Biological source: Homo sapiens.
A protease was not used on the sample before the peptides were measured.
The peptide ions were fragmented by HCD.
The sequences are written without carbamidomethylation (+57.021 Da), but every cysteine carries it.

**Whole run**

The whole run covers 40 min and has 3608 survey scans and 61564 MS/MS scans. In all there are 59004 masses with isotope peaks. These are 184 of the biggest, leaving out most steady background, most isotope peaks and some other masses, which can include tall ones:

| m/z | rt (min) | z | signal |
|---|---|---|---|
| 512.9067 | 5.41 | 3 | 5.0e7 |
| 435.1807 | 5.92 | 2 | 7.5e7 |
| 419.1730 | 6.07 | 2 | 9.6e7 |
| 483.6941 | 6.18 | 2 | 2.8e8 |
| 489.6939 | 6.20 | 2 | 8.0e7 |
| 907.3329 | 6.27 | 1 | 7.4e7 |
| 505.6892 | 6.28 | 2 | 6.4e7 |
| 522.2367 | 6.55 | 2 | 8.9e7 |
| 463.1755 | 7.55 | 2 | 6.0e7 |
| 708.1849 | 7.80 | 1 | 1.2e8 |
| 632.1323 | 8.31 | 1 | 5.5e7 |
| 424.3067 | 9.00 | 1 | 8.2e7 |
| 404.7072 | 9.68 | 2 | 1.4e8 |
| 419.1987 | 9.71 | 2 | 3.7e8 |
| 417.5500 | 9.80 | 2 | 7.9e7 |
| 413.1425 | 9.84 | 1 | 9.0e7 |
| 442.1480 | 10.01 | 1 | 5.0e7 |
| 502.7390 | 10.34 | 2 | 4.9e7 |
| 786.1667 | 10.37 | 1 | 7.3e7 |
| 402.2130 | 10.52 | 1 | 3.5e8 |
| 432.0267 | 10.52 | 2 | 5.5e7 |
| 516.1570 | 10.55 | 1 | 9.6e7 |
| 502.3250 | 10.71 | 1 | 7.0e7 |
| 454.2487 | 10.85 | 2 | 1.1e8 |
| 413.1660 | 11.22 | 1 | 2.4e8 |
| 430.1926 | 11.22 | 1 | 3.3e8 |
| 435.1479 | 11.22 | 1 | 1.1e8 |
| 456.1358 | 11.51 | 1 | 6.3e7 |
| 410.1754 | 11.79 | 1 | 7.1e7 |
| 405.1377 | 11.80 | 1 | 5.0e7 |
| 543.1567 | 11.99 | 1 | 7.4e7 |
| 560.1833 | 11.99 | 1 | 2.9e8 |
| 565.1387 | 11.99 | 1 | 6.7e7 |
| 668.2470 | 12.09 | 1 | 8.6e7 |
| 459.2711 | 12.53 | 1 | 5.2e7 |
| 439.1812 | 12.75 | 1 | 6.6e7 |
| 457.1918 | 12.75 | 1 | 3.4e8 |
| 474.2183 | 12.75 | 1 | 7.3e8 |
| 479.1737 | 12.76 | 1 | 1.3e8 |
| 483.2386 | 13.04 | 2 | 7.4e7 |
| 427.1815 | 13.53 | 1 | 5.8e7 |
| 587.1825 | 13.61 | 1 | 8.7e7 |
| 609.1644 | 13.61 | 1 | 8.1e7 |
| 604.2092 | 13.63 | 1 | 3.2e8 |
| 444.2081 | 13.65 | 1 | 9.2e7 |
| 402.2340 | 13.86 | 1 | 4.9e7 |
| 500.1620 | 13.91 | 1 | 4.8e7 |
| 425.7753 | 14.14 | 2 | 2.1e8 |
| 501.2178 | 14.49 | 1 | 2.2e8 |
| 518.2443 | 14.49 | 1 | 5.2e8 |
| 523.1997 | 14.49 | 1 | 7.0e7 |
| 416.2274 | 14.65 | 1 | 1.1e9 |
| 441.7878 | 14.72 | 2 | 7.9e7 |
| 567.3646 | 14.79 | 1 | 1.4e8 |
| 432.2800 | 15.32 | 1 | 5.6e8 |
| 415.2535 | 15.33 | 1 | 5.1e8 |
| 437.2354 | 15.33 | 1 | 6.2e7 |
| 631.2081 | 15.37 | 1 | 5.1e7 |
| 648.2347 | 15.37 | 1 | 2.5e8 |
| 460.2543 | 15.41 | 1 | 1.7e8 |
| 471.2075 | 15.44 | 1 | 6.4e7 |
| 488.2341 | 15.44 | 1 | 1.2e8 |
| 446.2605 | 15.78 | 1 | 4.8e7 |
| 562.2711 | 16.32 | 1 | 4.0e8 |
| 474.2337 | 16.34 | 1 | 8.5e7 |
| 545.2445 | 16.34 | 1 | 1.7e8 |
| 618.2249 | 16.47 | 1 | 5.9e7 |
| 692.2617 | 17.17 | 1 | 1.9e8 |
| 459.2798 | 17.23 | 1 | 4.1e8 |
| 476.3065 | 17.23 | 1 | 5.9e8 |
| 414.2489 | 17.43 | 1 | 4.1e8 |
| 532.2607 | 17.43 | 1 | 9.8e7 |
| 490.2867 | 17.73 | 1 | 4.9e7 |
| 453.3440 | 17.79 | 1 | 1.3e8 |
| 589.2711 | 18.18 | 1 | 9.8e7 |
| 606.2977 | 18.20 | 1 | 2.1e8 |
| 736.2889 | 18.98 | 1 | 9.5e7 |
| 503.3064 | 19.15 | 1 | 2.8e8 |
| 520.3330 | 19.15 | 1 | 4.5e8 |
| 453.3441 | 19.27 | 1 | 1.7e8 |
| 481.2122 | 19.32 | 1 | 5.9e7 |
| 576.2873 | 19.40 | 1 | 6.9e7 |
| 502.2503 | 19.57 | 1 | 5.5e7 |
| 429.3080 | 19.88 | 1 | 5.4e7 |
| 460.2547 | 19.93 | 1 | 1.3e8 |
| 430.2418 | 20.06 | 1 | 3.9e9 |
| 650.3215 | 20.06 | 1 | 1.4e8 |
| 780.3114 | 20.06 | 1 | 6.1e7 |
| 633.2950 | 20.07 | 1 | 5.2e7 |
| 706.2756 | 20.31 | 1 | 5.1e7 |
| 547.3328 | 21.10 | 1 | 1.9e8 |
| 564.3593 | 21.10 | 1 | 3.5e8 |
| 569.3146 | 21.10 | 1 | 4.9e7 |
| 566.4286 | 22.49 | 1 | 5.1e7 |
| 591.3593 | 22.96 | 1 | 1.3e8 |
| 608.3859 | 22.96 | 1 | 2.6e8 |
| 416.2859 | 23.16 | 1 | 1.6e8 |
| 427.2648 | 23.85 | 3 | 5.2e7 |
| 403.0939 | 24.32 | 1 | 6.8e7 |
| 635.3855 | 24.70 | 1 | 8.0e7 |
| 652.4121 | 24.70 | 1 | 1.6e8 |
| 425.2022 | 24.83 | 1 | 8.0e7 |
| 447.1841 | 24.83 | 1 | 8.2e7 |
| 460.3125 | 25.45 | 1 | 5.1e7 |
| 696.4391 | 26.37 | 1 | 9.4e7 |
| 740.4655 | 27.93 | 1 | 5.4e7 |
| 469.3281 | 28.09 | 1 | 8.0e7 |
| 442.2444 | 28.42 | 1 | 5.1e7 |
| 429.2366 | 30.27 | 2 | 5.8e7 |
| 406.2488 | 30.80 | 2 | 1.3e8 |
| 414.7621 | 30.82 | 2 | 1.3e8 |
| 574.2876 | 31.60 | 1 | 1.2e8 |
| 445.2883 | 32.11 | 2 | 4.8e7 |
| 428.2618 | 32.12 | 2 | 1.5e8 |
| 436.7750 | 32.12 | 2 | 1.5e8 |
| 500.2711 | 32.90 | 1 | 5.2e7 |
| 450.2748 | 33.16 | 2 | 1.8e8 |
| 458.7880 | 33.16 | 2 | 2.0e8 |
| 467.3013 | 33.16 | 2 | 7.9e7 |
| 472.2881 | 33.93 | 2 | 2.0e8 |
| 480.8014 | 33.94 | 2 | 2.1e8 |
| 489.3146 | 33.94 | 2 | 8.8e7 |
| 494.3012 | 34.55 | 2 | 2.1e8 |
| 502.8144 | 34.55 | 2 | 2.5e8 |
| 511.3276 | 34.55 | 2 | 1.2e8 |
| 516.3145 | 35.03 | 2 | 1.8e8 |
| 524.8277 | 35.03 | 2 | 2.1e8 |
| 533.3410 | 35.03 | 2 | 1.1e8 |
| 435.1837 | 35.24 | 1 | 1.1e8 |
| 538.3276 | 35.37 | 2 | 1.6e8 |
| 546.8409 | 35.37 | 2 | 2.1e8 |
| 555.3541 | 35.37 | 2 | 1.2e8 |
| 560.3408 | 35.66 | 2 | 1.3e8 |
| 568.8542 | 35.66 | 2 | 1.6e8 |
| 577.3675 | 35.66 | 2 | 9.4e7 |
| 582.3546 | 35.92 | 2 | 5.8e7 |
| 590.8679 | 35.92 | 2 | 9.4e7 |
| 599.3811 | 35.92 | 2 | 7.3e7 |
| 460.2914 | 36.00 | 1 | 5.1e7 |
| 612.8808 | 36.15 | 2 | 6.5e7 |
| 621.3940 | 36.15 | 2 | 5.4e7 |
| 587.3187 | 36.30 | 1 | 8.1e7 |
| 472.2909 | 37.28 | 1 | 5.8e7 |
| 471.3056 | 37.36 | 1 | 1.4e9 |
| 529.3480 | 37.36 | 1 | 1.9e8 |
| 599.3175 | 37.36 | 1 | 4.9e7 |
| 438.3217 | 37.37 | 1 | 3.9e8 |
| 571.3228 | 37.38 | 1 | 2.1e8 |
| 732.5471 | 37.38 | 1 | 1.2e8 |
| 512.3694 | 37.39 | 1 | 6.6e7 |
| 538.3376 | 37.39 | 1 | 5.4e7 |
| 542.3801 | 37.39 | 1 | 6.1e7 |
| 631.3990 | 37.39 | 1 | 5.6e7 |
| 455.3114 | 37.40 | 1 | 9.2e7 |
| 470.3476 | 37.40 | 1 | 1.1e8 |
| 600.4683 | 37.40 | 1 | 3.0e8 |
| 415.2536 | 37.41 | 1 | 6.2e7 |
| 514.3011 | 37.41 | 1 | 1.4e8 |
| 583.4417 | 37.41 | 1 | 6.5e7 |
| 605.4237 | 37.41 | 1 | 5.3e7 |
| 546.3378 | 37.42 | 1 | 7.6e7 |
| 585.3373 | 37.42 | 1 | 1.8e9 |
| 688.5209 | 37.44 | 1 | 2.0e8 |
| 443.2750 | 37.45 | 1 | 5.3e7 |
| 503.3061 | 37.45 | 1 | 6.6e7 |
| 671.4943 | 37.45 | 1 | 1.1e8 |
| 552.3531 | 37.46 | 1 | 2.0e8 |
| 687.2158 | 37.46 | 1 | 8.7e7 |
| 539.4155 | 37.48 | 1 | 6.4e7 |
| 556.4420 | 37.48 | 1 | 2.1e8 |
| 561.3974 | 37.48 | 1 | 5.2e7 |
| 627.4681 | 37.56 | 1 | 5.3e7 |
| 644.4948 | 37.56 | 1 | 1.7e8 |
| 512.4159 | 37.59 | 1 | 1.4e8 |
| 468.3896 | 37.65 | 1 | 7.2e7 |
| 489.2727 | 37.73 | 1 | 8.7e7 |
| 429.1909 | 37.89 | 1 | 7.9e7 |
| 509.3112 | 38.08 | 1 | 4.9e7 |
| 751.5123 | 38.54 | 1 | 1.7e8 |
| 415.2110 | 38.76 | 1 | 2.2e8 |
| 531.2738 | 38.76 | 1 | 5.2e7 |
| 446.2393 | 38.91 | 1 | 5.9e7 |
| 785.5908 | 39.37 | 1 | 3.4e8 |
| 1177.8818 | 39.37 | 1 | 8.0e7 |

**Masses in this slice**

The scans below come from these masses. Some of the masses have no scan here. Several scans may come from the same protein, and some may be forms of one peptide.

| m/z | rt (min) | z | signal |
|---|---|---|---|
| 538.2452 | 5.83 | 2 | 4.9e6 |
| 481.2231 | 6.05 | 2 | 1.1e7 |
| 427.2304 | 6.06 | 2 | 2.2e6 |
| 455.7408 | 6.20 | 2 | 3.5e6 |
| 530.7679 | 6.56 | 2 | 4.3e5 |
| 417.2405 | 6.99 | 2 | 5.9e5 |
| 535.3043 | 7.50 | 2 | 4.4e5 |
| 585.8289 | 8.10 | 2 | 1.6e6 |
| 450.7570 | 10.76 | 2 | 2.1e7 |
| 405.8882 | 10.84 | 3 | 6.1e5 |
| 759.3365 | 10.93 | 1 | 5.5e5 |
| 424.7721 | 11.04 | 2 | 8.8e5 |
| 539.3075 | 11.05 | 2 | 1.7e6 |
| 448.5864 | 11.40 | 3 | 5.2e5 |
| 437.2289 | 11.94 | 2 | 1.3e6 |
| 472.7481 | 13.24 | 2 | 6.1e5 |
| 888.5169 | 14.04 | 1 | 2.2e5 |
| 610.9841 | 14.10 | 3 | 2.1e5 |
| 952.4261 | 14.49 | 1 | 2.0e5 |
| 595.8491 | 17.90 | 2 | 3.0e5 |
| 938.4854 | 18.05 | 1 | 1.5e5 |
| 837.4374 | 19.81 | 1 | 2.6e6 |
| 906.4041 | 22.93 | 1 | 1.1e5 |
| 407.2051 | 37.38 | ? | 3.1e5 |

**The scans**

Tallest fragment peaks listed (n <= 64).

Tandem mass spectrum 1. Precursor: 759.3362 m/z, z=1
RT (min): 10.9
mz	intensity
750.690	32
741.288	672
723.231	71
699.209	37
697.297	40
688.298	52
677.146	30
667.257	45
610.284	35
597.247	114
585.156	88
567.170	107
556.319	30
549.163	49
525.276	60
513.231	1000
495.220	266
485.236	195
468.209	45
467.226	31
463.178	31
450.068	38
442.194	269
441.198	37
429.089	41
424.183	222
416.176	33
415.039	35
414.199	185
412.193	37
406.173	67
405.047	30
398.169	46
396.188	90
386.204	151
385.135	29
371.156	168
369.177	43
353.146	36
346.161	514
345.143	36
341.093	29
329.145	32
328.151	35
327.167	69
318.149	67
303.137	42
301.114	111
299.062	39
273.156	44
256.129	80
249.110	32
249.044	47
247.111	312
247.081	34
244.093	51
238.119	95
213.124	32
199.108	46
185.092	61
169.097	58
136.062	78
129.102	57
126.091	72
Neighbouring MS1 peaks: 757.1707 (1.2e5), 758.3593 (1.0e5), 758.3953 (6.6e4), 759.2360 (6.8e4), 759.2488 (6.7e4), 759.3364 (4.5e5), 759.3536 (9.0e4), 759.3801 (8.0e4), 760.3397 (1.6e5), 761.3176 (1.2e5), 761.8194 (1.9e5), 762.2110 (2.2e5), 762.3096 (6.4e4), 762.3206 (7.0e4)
Labelled peaks:
m/z 513.231: b6
m/z 247.111: y2
m/z 442.194: b5
m/z 495.220: b6-H2O
m/z 424.183: b5-H2O
m/z 485.236: a6
m/z 414.199: a5
m/z 371.156: int PSAD
m/z 256.129: b3
m/z 327.167: b4
m/z 318.149: y3
m/z 169.097: b2
m/z 688.298: y7
m/z 345.143: int SADA
m/z 610.284: b7
First choice: APSADAPM - very high
Protein: Glyceraldehyde-3-phosphate dehydrogenase (GAPDH, P04406)

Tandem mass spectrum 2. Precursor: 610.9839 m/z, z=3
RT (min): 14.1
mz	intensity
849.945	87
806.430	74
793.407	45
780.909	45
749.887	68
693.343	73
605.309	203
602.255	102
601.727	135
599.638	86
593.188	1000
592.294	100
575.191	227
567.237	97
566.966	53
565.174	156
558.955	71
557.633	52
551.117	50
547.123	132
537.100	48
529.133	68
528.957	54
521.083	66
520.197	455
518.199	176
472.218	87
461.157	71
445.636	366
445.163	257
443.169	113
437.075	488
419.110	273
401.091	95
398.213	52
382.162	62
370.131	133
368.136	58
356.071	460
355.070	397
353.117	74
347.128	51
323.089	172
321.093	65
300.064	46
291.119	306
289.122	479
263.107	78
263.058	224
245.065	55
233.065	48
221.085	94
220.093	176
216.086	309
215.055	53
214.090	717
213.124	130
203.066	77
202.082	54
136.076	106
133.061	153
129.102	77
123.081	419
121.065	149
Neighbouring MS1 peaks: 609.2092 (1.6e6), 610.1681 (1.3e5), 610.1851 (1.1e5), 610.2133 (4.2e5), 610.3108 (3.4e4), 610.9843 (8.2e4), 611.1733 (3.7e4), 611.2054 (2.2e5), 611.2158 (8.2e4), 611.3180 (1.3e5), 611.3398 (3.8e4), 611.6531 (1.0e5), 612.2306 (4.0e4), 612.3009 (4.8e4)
Labelled peaks:
m/z 605.309: precursor-NH3+++
m/z 220.093: y2
m/z 133.061: y1
m/z 136.076: imm Y
m/z 472.218: b8++
m/z 849.945: b15++
m/z 129.102: a2
m/z 203.066: y2-NH3
m/z 806.430: b14++
m/z 693.343: b12++
m/z 558.955: y14+++
m/z 749.887: b13++
m/z 202.082: y2-H2O
m/z 780.909: y13++
First choice: GVNHEKYDNSLKIISN - high
Protein: Glyceraldehyde-3-phosphate dehydrogenase (GAPDH, P04406)

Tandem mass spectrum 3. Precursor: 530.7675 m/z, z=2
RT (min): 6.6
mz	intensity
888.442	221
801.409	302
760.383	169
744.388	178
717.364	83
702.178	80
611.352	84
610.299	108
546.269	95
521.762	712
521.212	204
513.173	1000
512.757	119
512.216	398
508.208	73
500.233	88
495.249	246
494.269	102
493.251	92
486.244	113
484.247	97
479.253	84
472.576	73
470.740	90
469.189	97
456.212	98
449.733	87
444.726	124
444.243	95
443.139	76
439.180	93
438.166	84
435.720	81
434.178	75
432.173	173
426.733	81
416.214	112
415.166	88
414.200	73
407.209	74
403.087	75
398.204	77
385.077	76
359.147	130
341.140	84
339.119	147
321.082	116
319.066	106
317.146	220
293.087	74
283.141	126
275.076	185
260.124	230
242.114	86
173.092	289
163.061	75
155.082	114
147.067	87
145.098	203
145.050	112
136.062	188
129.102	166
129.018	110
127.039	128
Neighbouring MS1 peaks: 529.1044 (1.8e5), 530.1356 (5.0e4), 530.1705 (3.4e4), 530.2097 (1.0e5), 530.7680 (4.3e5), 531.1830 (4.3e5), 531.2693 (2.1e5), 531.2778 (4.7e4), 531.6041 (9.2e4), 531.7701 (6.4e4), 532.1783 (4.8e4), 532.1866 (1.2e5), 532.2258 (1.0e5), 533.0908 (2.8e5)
Labelled peaks:
m/z 521.762: precursor-H2O++
m/z 801.409: b8
m/z 173.092: b2
m/z 495.249: y10++
m/z 260.124: y3
m/z 888.442: y9
m/z 317.146: y4
m/z 145.098: a2
m/z 744.388: b7
m/z 432.173: y5
m/z 760.383: y8
m/z 283.141: b3-H2O
m/z 444.726: y9++
m/z 155.082: b2-H2O
m/z 486.244: y10-H2O++
m/z 484.247: b10-H2O++
m/z 444.243: int KTVD
m/z 493.251: b10++
m/z 449.733: b9++
m/z 242.114: y3-H2O
m/z 611.352: b6-H2O
m/z 435.720: y9-H2O++
First choice: ATQKTVDGPSG - very high
Protein: Glyceraldehyde-3-phosphate dehydrogenase (GAPDH, P04406)

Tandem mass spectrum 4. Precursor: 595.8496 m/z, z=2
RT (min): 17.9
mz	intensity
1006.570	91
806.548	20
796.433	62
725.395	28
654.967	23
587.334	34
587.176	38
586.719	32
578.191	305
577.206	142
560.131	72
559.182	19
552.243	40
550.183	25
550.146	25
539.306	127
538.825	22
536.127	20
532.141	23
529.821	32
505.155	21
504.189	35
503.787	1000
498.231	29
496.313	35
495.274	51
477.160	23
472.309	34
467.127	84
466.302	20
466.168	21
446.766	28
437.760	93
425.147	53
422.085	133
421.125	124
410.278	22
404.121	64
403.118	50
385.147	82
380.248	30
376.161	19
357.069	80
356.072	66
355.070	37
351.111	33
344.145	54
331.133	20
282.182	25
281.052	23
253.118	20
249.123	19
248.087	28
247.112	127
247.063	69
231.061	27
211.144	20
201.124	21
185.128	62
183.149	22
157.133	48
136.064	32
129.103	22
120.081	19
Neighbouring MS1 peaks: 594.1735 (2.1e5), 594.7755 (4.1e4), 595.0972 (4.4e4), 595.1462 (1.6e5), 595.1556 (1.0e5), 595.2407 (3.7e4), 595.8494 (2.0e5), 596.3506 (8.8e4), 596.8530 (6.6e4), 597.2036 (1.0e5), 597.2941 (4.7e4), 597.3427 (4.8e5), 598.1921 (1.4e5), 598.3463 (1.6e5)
Labelled peaks:
m/z 503.787: y9++
m/z 539.306: y10++
m/z 1006.570: y9
m/z 385.147: y3
m/z 796.433: y7
m/z 185.128: b2
m/z 495.274: y9-NH3++
m/z 157.133: a2
m/z 587.334: precursor-NH3++
m/z 472.309: b9++
m/z 529.821: b10++
m/z 498.231: y4
m/z 248.087: y2
m/z 725.395: y6
m/z 231.061: y2-NH3
m/z 282.182: b3
m/z 183.149: int PL-CO
m/z 410.278: int PLAK
m/z 806.548: b8
m/z 211.144: int PL
m/z 466.302: b5
First choice: LAPLAKVIHDN - very high
Protein: Glyceraldehyde-3-phosphate dehydrogenase (GAPDH, P04406)

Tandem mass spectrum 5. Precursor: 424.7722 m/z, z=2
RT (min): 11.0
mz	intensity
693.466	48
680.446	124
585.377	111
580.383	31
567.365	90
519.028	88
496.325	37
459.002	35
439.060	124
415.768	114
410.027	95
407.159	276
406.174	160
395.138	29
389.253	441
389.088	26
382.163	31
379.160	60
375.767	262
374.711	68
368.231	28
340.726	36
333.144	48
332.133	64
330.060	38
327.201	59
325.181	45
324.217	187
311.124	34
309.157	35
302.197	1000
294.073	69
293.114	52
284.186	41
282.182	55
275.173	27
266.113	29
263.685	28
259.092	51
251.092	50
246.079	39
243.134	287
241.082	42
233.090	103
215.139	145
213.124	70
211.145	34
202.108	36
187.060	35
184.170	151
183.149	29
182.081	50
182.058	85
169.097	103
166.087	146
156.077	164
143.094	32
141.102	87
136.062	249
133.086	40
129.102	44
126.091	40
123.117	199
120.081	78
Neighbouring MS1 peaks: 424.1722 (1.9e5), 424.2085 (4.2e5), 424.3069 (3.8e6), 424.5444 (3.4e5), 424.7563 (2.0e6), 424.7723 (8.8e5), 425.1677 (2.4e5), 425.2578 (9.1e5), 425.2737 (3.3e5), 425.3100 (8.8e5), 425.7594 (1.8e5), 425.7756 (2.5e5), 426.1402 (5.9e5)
Labelled peaks:
m/z 389.253: y7++
m/z 156.077: y1
m/z 680.446: y6
m/z 415.768: precursor-H2O++
m/z 169.097: b2
m/z 567.365: y5
m/z 141.102: a2
m/z 282.182: b3
m/z 693.466: b7
m/z 284.186: y5++
m/z 496.325: y4
m/z 340.726: y6++
m/z 580.383: b6
m/z 368.231: y3
First choice: APLAKVIH - very high
Protein: Glyceraldehyde-3-phosphate dehydrogenase (GAPDH, P04406) (or a close relative)

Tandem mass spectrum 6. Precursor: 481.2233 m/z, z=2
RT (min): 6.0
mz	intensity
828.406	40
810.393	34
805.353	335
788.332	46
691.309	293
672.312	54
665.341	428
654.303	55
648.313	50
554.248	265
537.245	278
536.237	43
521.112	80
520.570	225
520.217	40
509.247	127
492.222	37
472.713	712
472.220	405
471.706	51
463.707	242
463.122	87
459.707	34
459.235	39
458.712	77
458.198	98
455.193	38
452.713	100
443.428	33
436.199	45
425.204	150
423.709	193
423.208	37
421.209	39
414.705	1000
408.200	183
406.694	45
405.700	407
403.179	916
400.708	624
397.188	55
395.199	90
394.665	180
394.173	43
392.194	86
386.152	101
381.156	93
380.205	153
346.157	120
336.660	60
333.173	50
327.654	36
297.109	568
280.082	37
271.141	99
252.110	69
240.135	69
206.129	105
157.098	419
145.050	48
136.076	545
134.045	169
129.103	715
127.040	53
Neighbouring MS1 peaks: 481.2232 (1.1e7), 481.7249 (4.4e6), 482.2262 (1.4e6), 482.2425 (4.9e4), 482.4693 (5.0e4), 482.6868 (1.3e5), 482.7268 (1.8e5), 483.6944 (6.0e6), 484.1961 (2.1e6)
Labelled peaks:
m/z 414.705: b7++
m/z 403.179: y6++
m/z 129.103: a2
m/z 472.713: precursor-NH3++
m/z 297.109: y2
m/z 136.076: imm Y
m/z 665.341: b6
m/z 157.098: b2
m/z 405.700: b7-H2O++
m/z 472.220: precursor-H2O++
m/z 805.353: y6
m/z 691.309: y5
m/z 537.245: b5
m/z 554.248: y4
m/z 408.200: b4
m/z 394.665: y6-NH3++
m/z 134.045: y1
m/z 380.205: a4
m/z 425.204: y3
m/z 509.247: a5
m/z 346.157: y5++
m/z 452.713: y7++
m/z 271.141: b3
m/z 381.156: int NHE
m/z 252.110: int NH
m/z 648.313: b6-NH3
m/z 333.173: b6++
m/z 788.332: y6-NH3
m/z 536.237: y4-H2O
m/z 394.173: y6-H2O++
m/z 828.406: b7
m/z 520.217: b5-NH3
m/z 421.209: int EKY
m/z 810.393: b7-H2O
First choice: GVNHEKYD - very high
Protein: Glyceraldehyde-3-phosphate dehydrogenase (GAPDH, P04406)

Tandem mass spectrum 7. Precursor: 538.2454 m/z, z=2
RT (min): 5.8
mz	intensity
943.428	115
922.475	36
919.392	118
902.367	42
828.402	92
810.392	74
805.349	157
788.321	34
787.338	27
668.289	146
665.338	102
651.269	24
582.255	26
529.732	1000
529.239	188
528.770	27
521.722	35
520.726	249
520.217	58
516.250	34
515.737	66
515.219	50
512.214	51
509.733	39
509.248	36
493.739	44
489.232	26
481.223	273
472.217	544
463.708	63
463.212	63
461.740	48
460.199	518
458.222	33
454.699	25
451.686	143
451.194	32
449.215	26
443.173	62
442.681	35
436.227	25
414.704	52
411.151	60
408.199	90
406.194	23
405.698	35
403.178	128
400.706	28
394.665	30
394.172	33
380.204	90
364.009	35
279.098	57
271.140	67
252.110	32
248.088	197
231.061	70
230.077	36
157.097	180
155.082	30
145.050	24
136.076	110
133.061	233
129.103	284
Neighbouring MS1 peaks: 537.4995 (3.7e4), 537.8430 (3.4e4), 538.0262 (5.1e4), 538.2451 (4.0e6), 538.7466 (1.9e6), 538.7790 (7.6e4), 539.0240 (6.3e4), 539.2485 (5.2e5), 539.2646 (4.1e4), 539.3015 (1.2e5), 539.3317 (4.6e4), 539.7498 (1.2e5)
Against scan 6, the neutral mass is about 114.04 Da heavier. Shared peaks include scan 6's b2, b3, b4, b6, b7 and b7++. Moved by the same mass, divided by the ion's charge: that scan's y1 to 248.088 (y2 here), y2 to 411.151 (y3 here), y4 to 668.289 (y5 here), y5 to 805.349 (y6 here), y5++ to 403.178 (y6++ here).
Labelled peaks:
m/z 529.732: precursor-NH3++
m/z 472.217: b8++
m/z 460.199: y7++
m/z 129.103: a2
m/z 133.061: y1
m/z 248.088: y2
m/z 529.239: precursor-H2O++
m/z 157.097: b2
m/z 805.349: y6
m/z 668.289: y5
m/z 451.686: y7-NH3++
m/z 403.178: y6++
m/z 919.392: y7
m/z 943.428: b8
m/z 136.076: imm Y
m/z 665.338: b6
m/z 828.402: b7
m/z 408.199: b4
m/z 380.204: a4
m/z 810.392: b7-H2O
m/z 231.061: y2-NH3
m/z 271.140: b3
m/z 463.708: b8-NH3++
m/z 463.212: b8-H2O++
m/z 411.151: y3
m/z 520.217: b5-NH3
m/z 279.098: int YD
m/z 414.704: b7++
m/z 902.367: y7-NH3
m/z 509.733: y8++
m/z 230.077: y2-H2O
m/z 509.248: int NHEK
m/z 405.698: b7-H2O++
m/z 788.321: y6-NH3
m/z 394.172: y6-H2O++
m/z 451.194: y7-H2O++
m/z 252.110: int NH
m/z 394.665: y6-NH3++
m/z 787.338: y6-H2O
m/z 651.269: y5-NH3
m/z 406.194: b7-NH3++
First choice: GVNHEKYDN - very high
Protein: Glyceraldehyde-3-phosphate dehydrogenase (GAPDH, P04406)

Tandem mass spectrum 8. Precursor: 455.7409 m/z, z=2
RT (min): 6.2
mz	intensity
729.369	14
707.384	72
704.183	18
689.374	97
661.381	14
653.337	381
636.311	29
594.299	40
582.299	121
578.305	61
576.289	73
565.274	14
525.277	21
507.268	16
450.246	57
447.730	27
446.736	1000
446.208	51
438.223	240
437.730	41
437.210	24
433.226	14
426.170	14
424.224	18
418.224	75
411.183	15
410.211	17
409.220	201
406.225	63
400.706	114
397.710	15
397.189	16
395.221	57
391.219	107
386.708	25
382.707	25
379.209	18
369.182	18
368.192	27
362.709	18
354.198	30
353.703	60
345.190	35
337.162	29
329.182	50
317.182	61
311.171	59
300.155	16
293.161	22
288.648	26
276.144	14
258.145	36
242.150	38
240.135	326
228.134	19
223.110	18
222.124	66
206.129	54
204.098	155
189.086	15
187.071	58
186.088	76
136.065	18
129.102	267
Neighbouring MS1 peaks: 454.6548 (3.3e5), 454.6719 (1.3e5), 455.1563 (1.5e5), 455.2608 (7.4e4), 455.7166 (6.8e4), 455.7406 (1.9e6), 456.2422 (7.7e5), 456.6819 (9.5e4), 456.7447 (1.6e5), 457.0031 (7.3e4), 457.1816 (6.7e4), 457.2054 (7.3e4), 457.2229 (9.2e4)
Labelled peaks:
m/z 446.736: precursor-H2O++
m/z 653.337: y7
m/z 240.135: b2-H2O
m/z 409.220: b8-H2O++
m/z 204.098: y2
m/z 582.299: y6
m/z 391.219: y8++
m/z 689.374: b7-H2O
m/z 186.088: y2-H2O
m/z 418.224: b8++
m/z 576.289: b6-H2O
m/z 707.384: b7
m/z 317.182: y3
m/z 311.171: b3-H2O
m/z 187.071: y2-NH3
m/z 450.246: int AHLQ
m/z 329.182: b3
m/z 594.299: b6
m/z 242.150: int LQ
m/z 258.145: b2
m/z 345.190: b7-H2O++
m/z 354.198: b7++
m/z 636.311: y7-NH3
m/z 337.162: int AGAH
m/z 368.192: b4-H2O
m/z 288.648: b6-H2O++
m/z 382.707: y8-NH3++
m/z 437.210: y4-NH3
m/z 525.277: y5
m/z 379.209: int HLQ
m/z 300.155: y3-NH3
m/z 565.274: y6-NH3
First choice: EKAGAHLQG - very high
Protein: Glyceraldehyde-3-phosphate dehydrogenase (GAPDH, P04406)

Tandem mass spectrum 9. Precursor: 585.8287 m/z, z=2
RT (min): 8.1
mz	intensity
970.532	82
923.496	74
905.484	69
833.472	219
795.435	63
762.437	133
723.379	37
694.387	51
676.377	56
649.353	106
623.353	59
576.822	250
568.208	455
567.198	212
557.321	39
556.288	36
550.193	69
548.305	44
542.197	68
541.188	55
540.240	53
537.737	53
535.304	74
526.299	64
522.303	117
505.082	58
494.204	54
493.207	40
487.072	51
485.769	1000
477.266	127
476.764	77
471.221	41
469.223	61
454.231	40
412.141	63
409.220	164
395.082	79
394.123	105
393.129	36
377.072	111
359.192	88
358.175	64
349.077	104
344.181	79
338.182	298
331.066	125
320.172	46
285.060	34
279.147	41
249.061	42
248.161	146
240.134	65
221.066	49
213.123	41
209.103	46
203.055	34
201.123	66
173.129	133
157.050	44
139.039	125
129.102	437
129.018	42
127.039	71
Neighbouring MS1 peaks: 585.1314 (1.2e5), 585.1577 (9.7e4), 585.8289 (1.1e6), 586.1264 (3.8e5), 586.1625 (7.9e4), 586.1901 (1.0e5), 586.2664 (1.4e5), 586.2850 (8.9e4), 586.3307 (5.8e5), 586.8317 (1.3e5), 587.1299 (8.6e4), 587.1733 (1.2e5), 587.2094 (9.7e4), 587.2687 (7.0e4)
Labelled peaks:
m/z 485.769: y9++
m/z 338.182: b3
m/z 576.822: precursor-H2O++
m/z 833.472: y8
m/z 409.220: b4
m/z 248.161: y2
m/z 173.129: a2
m/z 762.437: y7
m/z 477.266: y4
m/z 522.303: b5
m/z 649.353: y6
m/z 359.192: y3-NH3
m/z 970.532: y9
m/z 476.764: y9-H2O++
m/z 535.304: y10++
m/z 923.496: b9
m/z 905.484: b9-H2O
m/z 201.123: b2
m/z 526.299: b10++
m/z 795.435: b8
m/z 623.353: b6
m/z 676.377: b7-H2O
m/z 694.387: b7
m/z 320.172: b3-H2O
m/z 209.103: int HA
m/z 548.305: y5
First choice: TVHAITATQKT - very high
Protein: Glyceraldehyde-3-phosphate dehydrogenase (GAPDH, P04406)

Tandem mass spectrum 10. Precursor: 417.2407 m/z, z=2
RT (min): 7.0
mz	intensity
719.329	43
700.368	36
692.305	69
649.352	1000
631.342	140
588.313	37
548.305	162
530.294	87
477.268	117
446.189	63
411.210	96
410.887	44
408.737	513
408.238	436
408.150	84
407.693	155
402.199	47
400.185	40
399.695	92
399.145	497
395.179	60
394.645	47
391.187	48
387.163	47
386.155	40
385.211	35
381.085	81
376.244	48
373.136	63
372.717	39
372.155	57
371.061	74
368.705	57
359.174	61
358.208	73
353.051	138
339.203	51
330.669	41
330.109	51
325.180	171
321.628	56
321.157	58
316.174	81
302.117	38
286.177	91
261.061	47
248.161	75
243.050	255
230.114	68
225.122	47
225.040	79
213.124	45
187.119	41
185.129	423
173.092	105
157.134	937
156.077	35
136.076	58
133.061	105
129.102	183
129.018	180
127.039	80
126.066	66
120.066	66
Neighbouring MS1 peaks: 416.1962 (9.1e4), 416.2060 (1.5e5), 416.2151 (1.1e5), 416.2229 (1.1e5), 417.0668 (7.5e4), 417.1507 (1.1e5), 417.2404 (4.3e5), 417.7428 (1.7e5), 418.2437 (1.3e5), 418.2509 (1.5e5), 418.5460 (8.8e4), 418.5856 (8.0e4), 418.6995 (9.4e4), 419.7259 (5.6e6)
Against scan 9, this peptide measures about 337.18 Da lighter. Shared peaks include that scan's y2, y4, y5 and y6. Moved by the same mass: scan 9's b5 to 185.129 (b2 here), b6 to 286.177 (b3 here).
Labelled peaks:
m/z 649.352: y6
m/z 157.134: a2
m/z 408.238: precursor-H2O++
m/z 185.129: b2
m/z 325.180: y6++
m/z 548.305: y5
m/z 631.342: y6-H2O
m/z 477.268: y4
m/z 173.092: int TA
m/z 286.177: b3
m/z 530.294: y5-H2O
m/z 316.174: y6-H2O++
m/z 248.161: y2
m/z 358.208: y3-H2O
m/z 230.114: int TQ
m/z 120.066: y1
m/z 339.203: b4-H2O
m/z 402.199: int TATQ
m/z 372.717: y7-H2O++
First choice: AITATQKT - very high
Protein: Glyceraldehyde-3-phosphate dehydrogenase (GAPDH, P04406)

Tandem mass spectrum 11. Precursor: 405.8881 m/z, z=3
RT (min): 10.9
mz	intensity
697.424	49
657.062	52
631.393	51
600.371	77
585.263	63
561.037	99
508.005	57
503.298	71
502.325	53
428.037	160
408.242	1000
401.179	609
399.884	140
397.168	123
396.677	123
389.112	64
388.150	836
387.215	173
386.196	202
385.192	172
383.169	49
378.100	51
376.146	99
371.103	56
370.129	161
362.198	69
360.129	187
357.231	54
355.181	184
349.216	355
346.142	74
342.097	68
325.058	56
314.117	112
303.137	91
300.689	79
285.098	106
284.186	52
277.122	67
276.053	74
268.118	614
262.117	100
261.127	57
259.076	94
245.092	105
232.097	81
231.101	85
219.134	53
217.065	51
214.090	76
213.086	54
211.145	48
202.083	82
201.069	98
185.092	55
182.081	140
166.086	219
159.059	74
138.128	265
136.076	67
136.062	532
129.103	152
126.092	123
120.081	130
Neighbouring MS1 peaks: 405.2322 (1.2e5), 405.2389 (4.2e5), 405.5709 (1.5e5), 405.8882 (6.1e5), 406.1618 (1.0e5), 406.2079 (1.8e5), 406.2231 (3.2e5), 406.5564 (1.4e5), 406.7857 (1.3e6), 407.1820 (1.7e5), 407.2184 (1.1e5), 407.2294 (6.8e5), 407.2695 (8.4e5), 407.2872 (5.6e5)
Labelled peaks:
m/z 408.242: y7++
m/z 401.179: b3
m/z 399.884: precursor-H2O+++
m/z 262.117: y2
m/z 503.298: y4
m/z 585.263: b5
m/z 631.393: y5
m/z 383.169: b3-H2O
First choice: ERDPSKIKWG - high
Protein: Glyceraldehyde-3-phosphate dehydrogenase (GAPDH, P04406)

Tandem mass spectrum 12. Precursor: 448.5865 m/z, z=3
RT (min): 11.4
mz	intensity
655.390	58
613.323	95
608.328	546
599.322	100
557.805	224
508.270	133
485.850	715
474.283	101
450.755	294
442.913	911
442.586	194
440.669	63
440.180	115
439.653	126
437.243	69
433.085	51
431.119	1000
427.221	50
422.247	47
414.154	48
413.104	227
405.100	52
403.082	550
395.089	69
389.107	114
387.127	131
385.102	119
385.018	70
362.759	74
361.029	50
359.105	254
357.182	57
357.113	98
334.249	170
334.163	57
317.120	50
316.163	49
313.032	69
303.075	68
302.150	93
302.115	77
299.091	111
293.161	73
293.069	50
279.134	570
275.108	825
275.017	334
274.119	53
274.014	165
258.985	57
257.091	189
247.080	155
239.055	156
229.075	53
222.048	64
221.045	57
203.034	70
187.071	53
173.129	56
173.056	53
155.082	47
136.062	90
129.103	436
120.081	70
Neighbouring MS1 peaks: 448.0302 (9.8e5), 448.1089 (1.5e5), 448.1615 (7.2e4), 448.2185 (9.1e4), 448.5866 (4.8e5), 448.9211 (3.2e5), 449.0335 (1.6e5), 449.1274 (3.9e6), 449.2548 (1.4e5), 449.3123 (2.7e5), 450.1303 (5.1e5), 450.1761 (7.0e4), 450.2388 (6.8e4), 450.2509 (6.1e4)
Labelled peaks:
m/z 442.913: precursor-NH3+++
m/z 608.328: y11++
m/z 450.755: y8++
m/z 557.805: y10++
m/z 442.586: precursor-H2O+++
m/z 508.270: y9++
m/z 474.283: y3
m/z 599.322: y11-H2O++
m/z 427.221: b4-NH3
m/z 422.247: y7++
First choice: KTVDGPSGKLWR - very high
Protein: Glyceraldehyde-3-phosphate dehydrogenase (GAPDH, P04406)

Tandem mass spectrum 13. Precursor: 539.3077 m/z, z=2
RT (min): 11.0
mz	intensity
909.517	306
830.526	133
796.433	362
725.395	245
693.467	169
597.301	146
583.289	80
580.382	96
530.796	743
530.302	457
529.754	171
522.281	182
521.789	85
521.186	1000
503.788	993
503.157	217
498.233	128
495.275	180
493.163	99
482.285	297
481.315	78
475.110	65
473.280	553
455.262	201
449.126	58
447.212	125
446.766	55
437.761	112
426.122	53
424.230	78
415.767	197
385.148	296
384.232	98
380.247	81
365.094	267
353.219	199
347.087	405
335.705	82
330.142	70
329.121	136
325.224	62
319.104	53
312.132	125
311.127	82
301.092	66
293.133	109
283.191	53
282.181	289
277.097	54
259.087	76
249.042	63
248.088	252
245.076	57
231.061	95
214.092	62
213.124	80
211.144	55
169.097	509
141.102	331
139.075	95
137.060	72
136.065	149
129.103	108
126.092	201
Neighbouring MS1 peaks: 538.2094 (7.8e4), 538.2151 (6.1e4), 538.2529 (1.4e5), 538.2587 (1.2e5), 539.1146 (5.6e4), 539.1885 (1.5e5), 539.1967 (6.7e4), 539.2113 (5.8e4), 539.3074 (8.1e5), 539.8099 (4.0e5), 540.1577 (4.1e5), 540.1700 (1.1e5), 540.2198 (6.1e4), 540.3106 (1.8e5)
Compared with scan 4, this peptide measures about 113.08 Da lighter. Shared peaks include that scan's y2, y3, y4, y6, y7 and y9++. Shifted by that mass, divided by the ion's charge: that scan's b3 to 169.097 (b2 here), b5 to 353.219 (b4 here), b8 to 693.467 (b7 here), b9++ to 415.767 (b8++ here), b10++ to 473.280 (b9++ here).
Labelled peaks:
m/z 503.788: y9++
m/z 530.796: precursor-NH3++
m/z 473.280: b9++
m/z 169.097: b2
m/z 530.302: precursor-H2O++
m/z 796.433: y7
m/z 141.102: a2
m/z 909.517: y8
m/z 385.148: y3
m/z 282.181: b3
m/z 248.088: y2
m/z 725.395: y6
m/z 455.262: y8++
m/z 353.219: b4
m/z 415.767: b8++
m/z 495.275: y9-NH3++
m/z 693.467: b7
m/z 597.301: y5
m/z 830.526: b8
m/z 498.233: y4
m/z 580.382: b6
m/z 231.061: y2-NH3
m/z 481.315: b5
m/z 325.224: a4
m/z 211.144: int PL
First choice: APLAKVIHDN - very high
Protein: Glyceraldehyde-3-phosphate dehydrogenase (GAPDH, P04406)

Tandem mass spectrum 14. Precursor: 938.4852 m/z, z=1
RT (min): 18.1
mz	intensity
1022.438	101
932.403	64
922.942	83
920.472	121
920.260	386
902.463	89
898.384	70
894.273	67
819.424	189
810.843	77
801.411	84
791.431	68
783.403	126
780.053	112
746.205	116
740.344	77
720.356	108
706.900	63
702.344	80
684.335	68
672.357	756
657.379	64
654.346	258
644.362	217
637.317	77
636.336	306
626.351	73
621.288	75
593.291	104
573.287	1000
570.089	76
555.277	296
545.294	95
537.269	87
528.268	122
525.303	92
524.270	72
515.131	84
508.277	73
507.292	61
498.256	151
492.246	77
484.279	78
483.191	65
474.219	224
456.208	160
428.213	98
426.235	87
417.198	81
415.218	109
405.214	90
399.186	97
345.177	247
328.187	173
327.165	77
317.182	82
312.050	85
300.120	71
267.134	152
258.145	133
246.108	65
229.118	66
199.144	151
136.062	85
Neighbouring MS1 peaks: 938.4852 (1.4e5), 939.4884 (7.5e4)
Labelled peaks:
m/z 573.287: b6
m/z 672.357: b7
m/z 555.277: b6-H2O
m/z 654.346: b7-H2O
m/z 345.177: int STGV
m/z 644.362: a7
m/z 819.424: b8
m/z 328.187: b3
m/z 267.134: y2
m/z 498.256: b5-H2O
m/z 199.144: b2
m/z 258.145: int TGV
m/z 920.472: precursor-H2O
m/z 415.218: b4
m/z 593.291: y6-H2O
m/z 545.294: a6
m/z 405.214: y4-H2O
m/z 801.411: b8-H2O
m/z 417.198: int VEST
m/z 740.344: y7
m/z 524.270: y5
m/z 791.431: a8
m/z 229.118: int VE
m/z 246.108: int STG
First choice: VVESTGVFT - very high
Protein: Glyceraldehyde-3-phosphate dehydrogenase (GAPDH, P04406)

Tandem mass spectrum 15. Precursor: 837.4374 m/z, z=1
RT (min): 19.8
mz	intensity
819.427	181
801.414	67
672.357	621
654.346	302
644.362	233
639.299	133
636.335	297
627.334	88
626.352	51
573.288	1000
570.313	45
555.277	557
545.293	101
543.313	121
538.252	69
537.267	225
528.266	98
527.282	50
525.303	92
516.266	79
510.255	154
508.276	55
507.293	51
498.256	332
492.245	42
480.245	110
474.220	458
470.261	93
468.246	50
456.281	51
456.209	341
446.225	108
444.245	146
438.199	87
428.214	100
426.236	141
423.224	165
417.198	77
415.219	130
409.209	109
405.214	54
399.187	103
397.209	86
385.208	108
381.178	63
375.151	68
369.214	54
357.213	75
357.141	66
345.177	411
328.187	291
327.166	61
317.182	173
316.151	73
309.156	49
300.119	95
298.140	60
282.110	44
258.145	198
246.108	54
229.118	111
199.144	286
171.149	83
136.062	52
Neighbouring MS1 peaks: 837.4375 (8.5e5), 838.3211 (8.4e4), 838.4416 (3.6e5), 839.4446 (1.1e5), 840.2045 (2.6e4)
Against scan 14, the neutral mass is about 101.05 Da lighter. Shared peaks include that scan's b2, b3, b4, b6 and b7. Shifted by that mass: that scan's y5 to 423.224 (y4 here), y7 to 639.299 (y6 here).
Labelled peaks:
m/z 573.288: b6
m/z 672.357: b7
m/z 555.277: b6-H2O
m/z 345.177: int STGV
m/z 498.256: b5-H2O
m/z 654.346: b7-H2O
m/z 328.187: b3
m/z 199.144: b2
m/z 644.362: a7
m/z 258.145: int TGV
m/z 819.427: precursor-H2O
m/z 423.224: y4
m/z 510.255: y5
m/z 639.299: y6
m/z 415.219: b4
m/z 229.118: int VE
m/z 545.293: a6
m/z 397.209: b4-H2O
m/z 171.149: a2
m/z 516.266: b5
m/z 417.198: int VEST
m/z 316.151: int VES
m/z 375.151: int ESTG
m/z 298.140: int VES-H2O
m/z 405.214: y4-H2O
m/z 246.108: int STG
m/z 492.245: y5-H2O
First choice: VVESTGVF - very high
Protein: Glyceraldehyde-3-phosphate dehydrogenase (GAPDH, P04406)

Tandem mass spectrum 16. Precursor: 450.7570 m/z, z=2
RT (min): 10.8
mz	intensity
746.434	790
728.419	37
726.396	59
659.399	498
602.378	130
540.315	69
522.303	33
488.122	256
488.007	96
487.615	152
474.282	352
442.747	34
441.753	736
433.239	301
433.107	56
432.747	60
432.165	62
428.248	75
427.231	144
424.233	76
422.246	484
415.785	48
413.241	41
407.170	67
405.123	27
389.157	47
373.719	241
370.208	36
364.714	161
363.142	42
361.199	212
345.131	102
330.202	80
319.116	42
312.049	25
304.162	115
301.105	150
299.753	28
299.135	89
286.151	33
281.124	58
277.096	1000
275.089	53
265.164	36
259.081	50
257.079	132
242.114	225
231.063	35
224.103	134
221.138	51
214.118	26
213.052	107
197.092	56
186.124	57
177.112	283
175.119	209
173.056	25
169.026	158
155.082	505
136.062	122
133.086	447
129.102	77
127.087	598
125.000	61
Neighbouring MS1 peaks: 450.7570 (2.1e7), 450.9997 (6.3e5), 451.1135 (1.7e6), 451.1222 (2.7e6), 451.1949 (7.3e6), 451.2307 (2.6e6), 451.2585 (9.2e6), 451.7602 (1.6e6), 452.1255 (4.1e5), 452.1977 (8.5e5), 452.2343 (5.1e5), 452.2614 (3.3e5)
Labelled peaks:
m/z 746.434: y6
m/z 441.753: precursor-H2O++
m/z 127.087: a2
m/z 155.082: b2
m/z 659.399: y5
m/z 422.246: y7++
m/z 474.282: y3
m/z 373.719: y6++
m/z 242.114: b3
m/z 361.199: y2
m/z 175.119: y1
m/z 364.714: y6-H2O++
m/z 427.231: b5
m/z 224.103: b3-H2O
m/z 602.378: y4
m/z 299.135: b4
m/z 330.202: y5++
m/z 540.315: b6
m/z 726.396: b7
m/z 281.124: b4-H2O
m/z 186.124: int GK
m/z 413.241: y7-H2O++
m/z 728.419: y6-H2O
m/z 370.208: int PSGK
m/z 522.303: b6-H2O
m/z 214.118: b5++
First choice: GPSGKLWR - very high
Protein: Glyceraldehyde-3-phosphate dehydrogenase (GAPDH, P04406)

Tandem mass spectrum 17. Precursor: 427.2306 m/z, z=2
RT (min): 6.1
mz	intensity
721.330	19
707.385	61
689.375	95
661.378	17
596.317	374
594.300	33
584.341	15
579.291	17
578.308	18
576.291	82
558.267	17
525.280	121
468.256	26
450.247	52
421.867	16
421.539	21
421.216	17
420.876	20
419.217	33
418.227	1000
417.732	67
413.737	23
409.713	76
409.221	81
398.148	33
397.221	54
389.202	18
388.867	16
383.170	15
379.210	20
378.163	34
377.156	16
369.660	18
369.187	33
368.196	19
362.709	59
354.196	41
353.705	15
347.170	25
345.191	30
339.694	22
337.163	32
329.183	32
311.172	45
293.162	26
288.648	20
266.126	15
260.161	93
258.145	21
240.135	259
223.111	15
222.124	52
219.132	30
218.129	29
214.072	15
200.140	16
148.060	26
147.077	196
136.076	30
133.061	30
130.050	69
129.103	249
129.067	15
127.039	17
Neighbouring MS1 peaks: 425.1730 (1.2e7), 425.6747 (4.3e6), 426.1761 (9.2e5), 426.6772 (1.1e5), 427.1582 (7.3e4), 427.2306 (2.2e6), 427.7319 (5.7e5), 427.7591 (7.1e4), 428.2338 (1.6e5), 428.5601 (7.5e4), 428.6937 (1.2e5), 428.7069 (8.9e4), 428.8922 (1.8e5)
Against scan 8, this peptide measures about 57.02 Da lighter. The peaks in common include scan 8's b2, b3, b6, b7 and b7++. Shifted by that mass: that scan's y2 to 147.077 (y1 here), y3 to 260.161 (y2 here), y5 to 468.256 (y4 here), y6 to 525.280 (y5 here), y7 to 596.317 (y6 here).
Labelled peaks:
m/z 418.227: precursor-H2O++
m/z 596.317: y6
m/z 240.135: b2-H2O
m/z 147.077: y1
m/z 525.280: y5
m/z 689.375: b7-H2O
m/z 260.161: y2
m/z 576.291: b6-H2O
m/z 130.050: y1-NH3
m/z 707.385: b7
m/z 362.709: y7++
m/z 397.221: y3
m/z 450.247: y4-H2O
m/z 311.172: b3-H2O
m/z 354.196: b7++
m/z 594.300: b6
m/z 329.183: b3
m/z 337.163: int AGAH
m/z 345.191: b7-H2O++
m/z 468.256: y4
m/z 258.145: b2
m/z 288.648: b6-H2O++
m/z 379.210: y3-H2O
m/z 368.196: b4-H2O
m/z 579.291: y6-NH3
m/z 200.140: int KA
m/z 129.067: y1-H2O
m/z 266.126: int GAH
First choice: EKAGAHLQ - very high
Protein: Glyceraldehyde-3-phosphate dehydrogenase (GAPDH, P04406)

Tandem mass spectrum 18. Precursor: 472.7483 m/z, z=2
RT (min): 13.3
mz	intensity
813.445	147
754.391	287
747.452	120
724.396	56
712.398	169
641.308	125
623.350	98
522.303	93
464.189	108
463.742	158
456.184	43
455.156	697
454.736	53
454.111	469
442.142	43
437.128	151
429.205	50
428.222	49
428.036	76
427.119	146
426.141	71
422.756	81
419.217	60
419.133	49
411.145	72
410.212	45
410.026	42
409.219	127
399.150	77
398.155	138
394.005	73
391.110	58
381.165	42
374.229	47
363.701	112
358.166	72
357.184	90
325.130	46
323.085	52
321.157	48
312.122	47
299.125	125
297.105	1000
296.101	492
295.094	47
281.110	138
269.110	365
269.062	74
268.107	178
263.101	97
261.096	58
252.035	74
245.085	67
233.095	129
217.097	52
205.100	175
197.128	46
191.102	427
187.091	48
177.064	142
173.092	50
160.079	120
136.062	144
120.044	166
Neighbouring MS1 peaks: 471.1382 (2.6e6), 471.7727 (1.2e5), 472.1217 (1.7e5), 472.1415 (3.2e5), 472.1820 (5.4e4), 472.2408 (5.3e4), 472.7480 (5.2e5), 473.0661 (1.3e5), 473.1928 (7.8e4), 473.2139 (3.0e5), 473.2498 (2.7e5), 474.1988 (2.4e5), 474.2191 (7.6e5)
Labelled peaks:
m/z 191.102: y2
m/z 754.391: b7
m/z 205.100: a2
m/z 712.398: y7
m/z 463.742: precursor-H2O++
m/z 813.445: y8
m/z 233.095: b2
m/z 409.219: int TVHA
m/z 641.308: b6
m/z 419.217: b8-H2O++
m/z 173.092: y2-H2O
m/z 428.222: b8++
m/z 321.157: b6++
First choice: MTTVHAITA - very high
Protein: Glyceraldehyde-3-phosphate dehydrogenase (GAPDH, P04406)

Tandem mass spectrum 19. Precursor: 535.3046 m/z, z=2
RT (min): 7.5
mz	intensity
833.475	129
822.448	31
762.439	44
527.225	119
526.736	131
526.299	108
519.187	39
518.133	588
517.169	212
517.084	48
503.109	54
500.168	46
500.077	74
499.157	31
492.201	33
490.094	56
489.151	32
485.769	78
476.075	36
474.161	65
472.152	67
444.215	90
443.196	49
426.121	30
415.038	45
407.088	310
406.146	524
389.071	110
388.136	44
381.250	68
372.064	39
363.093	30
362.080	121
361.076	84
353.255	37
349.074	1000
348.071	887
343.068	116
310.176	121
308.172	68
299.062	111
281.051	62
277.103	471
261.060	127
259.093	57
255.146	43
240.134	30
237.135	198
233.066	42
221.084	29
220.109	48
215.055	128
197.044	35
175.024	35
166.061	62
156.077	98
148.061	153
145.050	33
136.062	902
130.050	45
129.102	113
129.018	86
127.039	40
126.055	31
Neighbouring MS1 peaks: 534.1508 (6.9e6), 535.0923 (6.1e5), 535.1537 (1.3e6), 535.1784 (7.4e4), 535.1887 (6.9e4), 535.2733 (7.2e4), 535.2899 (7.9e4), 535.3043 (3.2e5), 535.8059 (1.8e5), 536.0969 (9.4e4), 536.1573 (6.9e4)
Against scan 9, this peptide measures about 101.05 Da lighter. Shared peaks include that scan's y7, y8 and y9++. Moved by the same mass: that scan's b3 to 237.135 (b2 here), b4 to 308.172 (b3 here), b9 to 822.448 (b8 here).
Labelled peaks:
m/z 237.135: b2
m/z 833.475: y8
m/z 526.299: precursor-H2O++
m/z 485.769: y9++
m/z 308.172: b3
m/z 762.439: y7
m/z 822.448: b8
First choice: VHAITATQKT - high
Protein: Glyceraldehyde-3-phosphate dehydrogenase (GAPDH, P04406)

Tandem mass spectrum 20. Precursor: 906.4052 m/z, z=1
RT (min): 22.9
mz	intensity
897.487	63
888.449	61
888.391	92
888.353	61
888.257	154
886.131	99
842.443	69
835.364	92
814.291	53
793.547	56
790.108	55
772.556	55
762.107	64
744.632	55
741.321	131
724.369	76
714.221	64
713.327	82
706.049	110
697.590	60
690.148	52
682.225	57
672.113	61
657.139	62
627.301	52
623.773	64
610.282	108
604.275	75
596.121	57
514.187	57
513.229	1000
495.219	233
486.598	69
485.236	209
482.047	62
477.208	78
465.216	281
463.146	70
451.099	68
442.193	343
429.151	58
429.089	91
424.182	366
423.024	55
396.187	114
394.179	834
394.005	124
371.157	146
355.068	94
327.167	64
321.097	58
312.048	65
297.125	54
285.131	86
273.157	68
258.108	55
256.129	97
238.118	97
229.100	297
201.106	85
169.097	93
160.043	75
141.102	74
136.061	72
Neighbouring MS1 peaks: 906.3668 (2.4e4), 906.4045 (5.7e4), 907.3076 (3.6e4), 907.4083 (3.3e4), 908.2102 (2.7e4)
Compared with scan 1, the neutral mass is about 147.07 Da heavier. Recurring here: scan 1's b2, b3, b4, b5, b6 and b7. Moved by the same mass: that scan's y2 to 394.179 (y3 here), y3 to 465.216 (y4 here), y7 to 835.364 (y8 here).
Labelled peaks:
m/z 513.229: b6
m/z 394.179: y3
m/z 424.182: b5-H2O
m/z 442.193: b5
m/z 229.100: int PM
m/z 465.216: y4
m/z 495.219: b6-H2O
m/z 485.236: a6
m/z 371.157: int PSAD
m/z 741.321: b8
m/z 610.282: b7
m/z 256.129: b3
m/z 169.097: b2
m/z 835.364: y8
m/z 888.391: precursor-H2O
m/z 201.106: int PM-CO
m/z 713.327: a8
m/z 141.102: a2
m/z 327.167: b4
m/z 258.108: int ADA
m/z 297.125: y2
First choice: APSADAPMF - very high
Protein: Glyceraldehyde-3-phosphate dehydrogenase (GAPDH, P04406)

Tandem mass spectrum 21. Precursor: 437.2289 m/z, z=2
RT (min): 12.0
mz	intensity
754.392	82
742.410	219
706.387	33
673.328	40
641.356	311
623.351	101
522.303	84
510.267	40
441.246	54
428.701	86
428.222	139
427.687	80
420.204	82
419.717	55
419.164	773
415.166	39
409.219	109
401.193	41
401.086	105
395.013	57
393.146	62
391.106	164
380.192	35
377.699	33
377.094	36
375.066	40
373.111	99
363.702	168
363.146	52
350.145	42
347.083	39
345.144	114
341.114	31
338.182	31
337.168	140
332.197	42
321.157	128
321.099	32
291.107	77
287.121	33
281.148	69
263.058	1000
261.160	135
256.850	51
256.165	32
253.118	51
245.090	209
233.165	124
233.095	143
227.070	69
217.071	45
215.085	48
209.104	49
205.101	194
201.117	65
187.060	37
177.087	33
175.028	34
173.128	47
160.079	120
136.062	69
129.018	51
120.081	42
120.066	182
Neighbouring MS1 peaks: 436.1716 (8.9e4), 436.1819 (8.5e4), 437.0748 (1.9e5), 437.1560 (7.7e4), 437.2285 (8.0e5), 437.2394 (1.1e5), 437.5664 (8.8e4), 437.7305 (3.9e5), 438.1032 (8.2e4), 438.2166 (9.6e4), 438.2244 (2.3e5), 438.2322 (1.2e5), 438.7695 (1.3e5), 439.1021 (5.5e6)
Relative to scan 18, this peptide measures about 71.04 Da lighter. The peaks in common include that scan's b2, b6++ and b7. Moved by the same mass: that scan's y2 to 120.066 (y1 here), y7 to 641.356 (y6 here), y8 to 742.410 (y7 here).
Labelled peaks:
m/z 641.356: y6
m/z 742.410: y7
m/z 205.101: a2
m/z 120.066: y1
m/z 233.095: b2
m/z 428.222: precursor-H2O++
m/z 321.157: b6++
m/z 409.219: int TVHA
m/z 623.351: y6-H2O
m/z 522.303: y5-H2O
m/z 754.392: b7
m/z 441.246: y4
m/z 215.085: b2-H2O
m/z 377.699: b7++
m/z 338.182: int TVH
First choice: MTTVHAIT - very high
Protein: Glyceraldehyde-3-phosphate dehydrogenase (GAPDH, P04406)

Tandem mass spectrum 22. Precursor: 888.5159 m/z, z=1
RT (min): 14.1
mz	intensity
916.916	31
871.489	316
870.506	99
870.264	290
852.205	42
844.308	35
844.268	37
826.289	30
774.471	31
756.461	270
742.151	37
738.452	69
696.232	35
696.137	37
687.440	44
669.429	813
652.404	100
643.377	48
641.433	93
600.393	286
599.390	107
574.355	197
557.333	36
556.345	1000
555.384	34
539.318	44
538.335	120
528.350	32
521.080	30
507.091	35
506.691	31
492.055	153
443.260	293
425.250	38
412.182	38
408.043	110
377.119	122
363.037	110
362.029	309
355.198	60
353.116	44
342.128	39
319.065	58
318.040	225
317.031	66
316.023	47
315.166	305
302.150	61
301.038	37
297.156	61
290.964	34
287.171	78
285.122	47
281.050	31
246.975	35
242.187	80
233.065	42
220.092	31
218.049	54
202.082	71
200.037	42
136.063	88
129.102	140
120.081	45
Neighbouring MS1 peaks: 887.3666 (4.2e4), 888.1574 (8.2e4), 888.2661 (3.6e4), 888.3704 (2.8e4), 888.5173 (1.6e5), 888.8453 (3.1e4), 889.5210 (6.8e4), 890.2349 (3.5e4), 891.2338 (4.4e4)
Labelled peaks:
m/z 556.345: b5
m/z 669.429: b6
m/z 871.489: precursor-NH3
m/z 315.166: b3
m/z 443.260: b4
m/z 756.461: b7
m/z 574.355: y5
m/z 538.335: b5-H2O
m/z 652.404: b6-NH3
m/z 870.506: precursor-H2O
m/z 641.433: a6
m/z 242.187: int LK
m/z 287.171: a3
m/z 202.082: b2
m/z 738.452: b7-H2O
m/z 687.440: y6
m/z 539.318: b5-NH3
m/z 425.250: b4-H2O
m/z 557.333: y5-NH3
m/z 528.350: a5
m/z 774.471: y7
m/z 220.092: y2
First choice: NSLKIISN - very high
Protein: Glyceraldehyde-3-phosphate dehydrogenase (GAPDH, P04406)

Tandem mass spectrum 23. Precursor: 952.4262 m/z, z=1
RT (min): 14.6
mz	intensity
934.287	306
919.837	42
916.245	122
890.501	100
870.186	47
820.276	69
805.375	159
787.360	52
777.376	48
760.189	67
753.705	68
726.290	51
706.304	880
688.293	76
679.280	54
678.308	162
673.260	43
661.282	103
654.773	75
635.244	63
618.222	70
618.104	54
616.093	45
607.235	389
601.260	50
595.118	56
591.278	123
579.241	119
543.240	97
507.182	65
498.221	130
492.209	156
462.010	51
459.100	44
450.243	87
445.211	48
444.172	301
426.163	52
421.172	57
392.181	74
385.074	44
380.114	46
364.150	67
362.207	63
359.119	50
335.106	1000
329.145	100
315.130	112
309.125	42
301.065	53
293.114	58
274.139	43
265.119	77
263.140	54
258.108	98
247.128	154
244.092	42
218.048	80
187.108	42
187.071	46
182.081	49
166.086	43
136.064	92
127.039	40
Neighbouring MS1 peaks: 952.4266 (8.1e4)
Labelled peaks:
m/z 706.304: b7
m/z 607.235: b6
m/z 444.172: b5
m/z 678.308: a7
m/z 805.375: b8
m/z 247.128: y2
m/z 579.241: a6
m/z 315.130: b4
m/z 329.145: int AGAE
m/z 258.108: int GAE
m/z 688.293: b7-H2O
m/z 392.181: int EYV
m/z 364.150: int AEY
m/z 362.207: int YVV
m/z 421.172: int GAEY
m/z 426.163: b5-H2O
m/z 787.360: b8-H2O
m/z 777.376: a8
m/z 187.071: b2
m/z 244.092: b3
First choice: DAGAEYVVE - very high
Protein: Glyceraldehyde-3-phosphate dehydrogenase (GAPDH, P04406)

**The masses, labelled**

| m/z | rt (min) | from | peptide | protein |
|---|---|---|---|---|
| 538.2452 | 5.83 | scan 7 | GVNHEKYDN | GAPDH |
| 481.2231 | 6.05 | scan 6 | GVNHEKYD | GAPDH |
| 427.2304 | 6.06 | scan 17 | EKAGAHLQ | GAPDH |
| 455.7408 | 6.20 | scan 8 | EKAGAHLQG | GAPDH |
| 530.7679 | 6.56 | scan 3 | ATQKTVDGPSG | GAPDH |
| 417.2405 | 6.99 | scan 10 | AITATQKT | GAPDH |
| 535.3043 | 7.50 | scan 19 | VHAITATQKT | GAPDH |
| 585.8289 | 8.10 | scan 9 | TVHAITATQKT | GAPDH |
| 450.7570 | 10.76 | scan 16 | GPSGKLWR | GAPDH |
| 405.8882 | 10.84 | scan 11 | ERDPSKIKWG | GAPDH |
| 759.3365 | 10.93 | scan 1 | APSADAPM | GAPDH |
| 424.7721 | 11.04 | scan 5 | APLAKVIH | GAPDH (or a close relative) |
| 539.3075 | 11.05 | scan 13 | APLAKVIHDN | GAPDH |
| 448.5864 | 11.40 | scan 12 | KTVDGPSGKLWR | GAPDH |
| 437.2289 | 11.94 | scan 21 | MTTVHAIT | GAPDH |
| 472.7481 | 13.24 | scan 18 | MTTVHAITA | GAPDH |
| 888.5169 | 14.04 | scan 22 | NSLKIISN | GAPDH |
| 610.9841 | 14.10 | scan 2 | GVNHEKYDNSLKIISN | GAPDH |
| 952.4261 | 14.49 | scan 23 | DAGAEYVVE | GAPDH |
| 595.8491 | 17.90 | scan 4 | LAPLAKVIHDN | GAPDH |
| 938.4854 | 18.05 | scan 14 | VVESTGVFT | GAPDH |
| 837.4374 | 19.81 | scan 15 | VVESTGVF | GAPDH |
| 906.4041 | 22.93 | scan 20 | APSADAPMF | GAPDH |
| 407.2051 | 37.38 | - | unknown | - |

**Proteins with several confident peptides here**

- Scans 1, 2, 3, 4, 5, 6, 7, 8, 9, 10, 11, 12, 13, 14, 15, 16, 17, 18, 19, 20, 21, 22 and 23: 23 peptides of Glyceraldehyde-3-phosphate dehydrogenase (GAPDH, P04406). These scans cover residues 79-103, 106-114, 123-131, 134-149, 157-167 and 175-197 of its 335 residues. 1 of the peptides could also come from a close relative.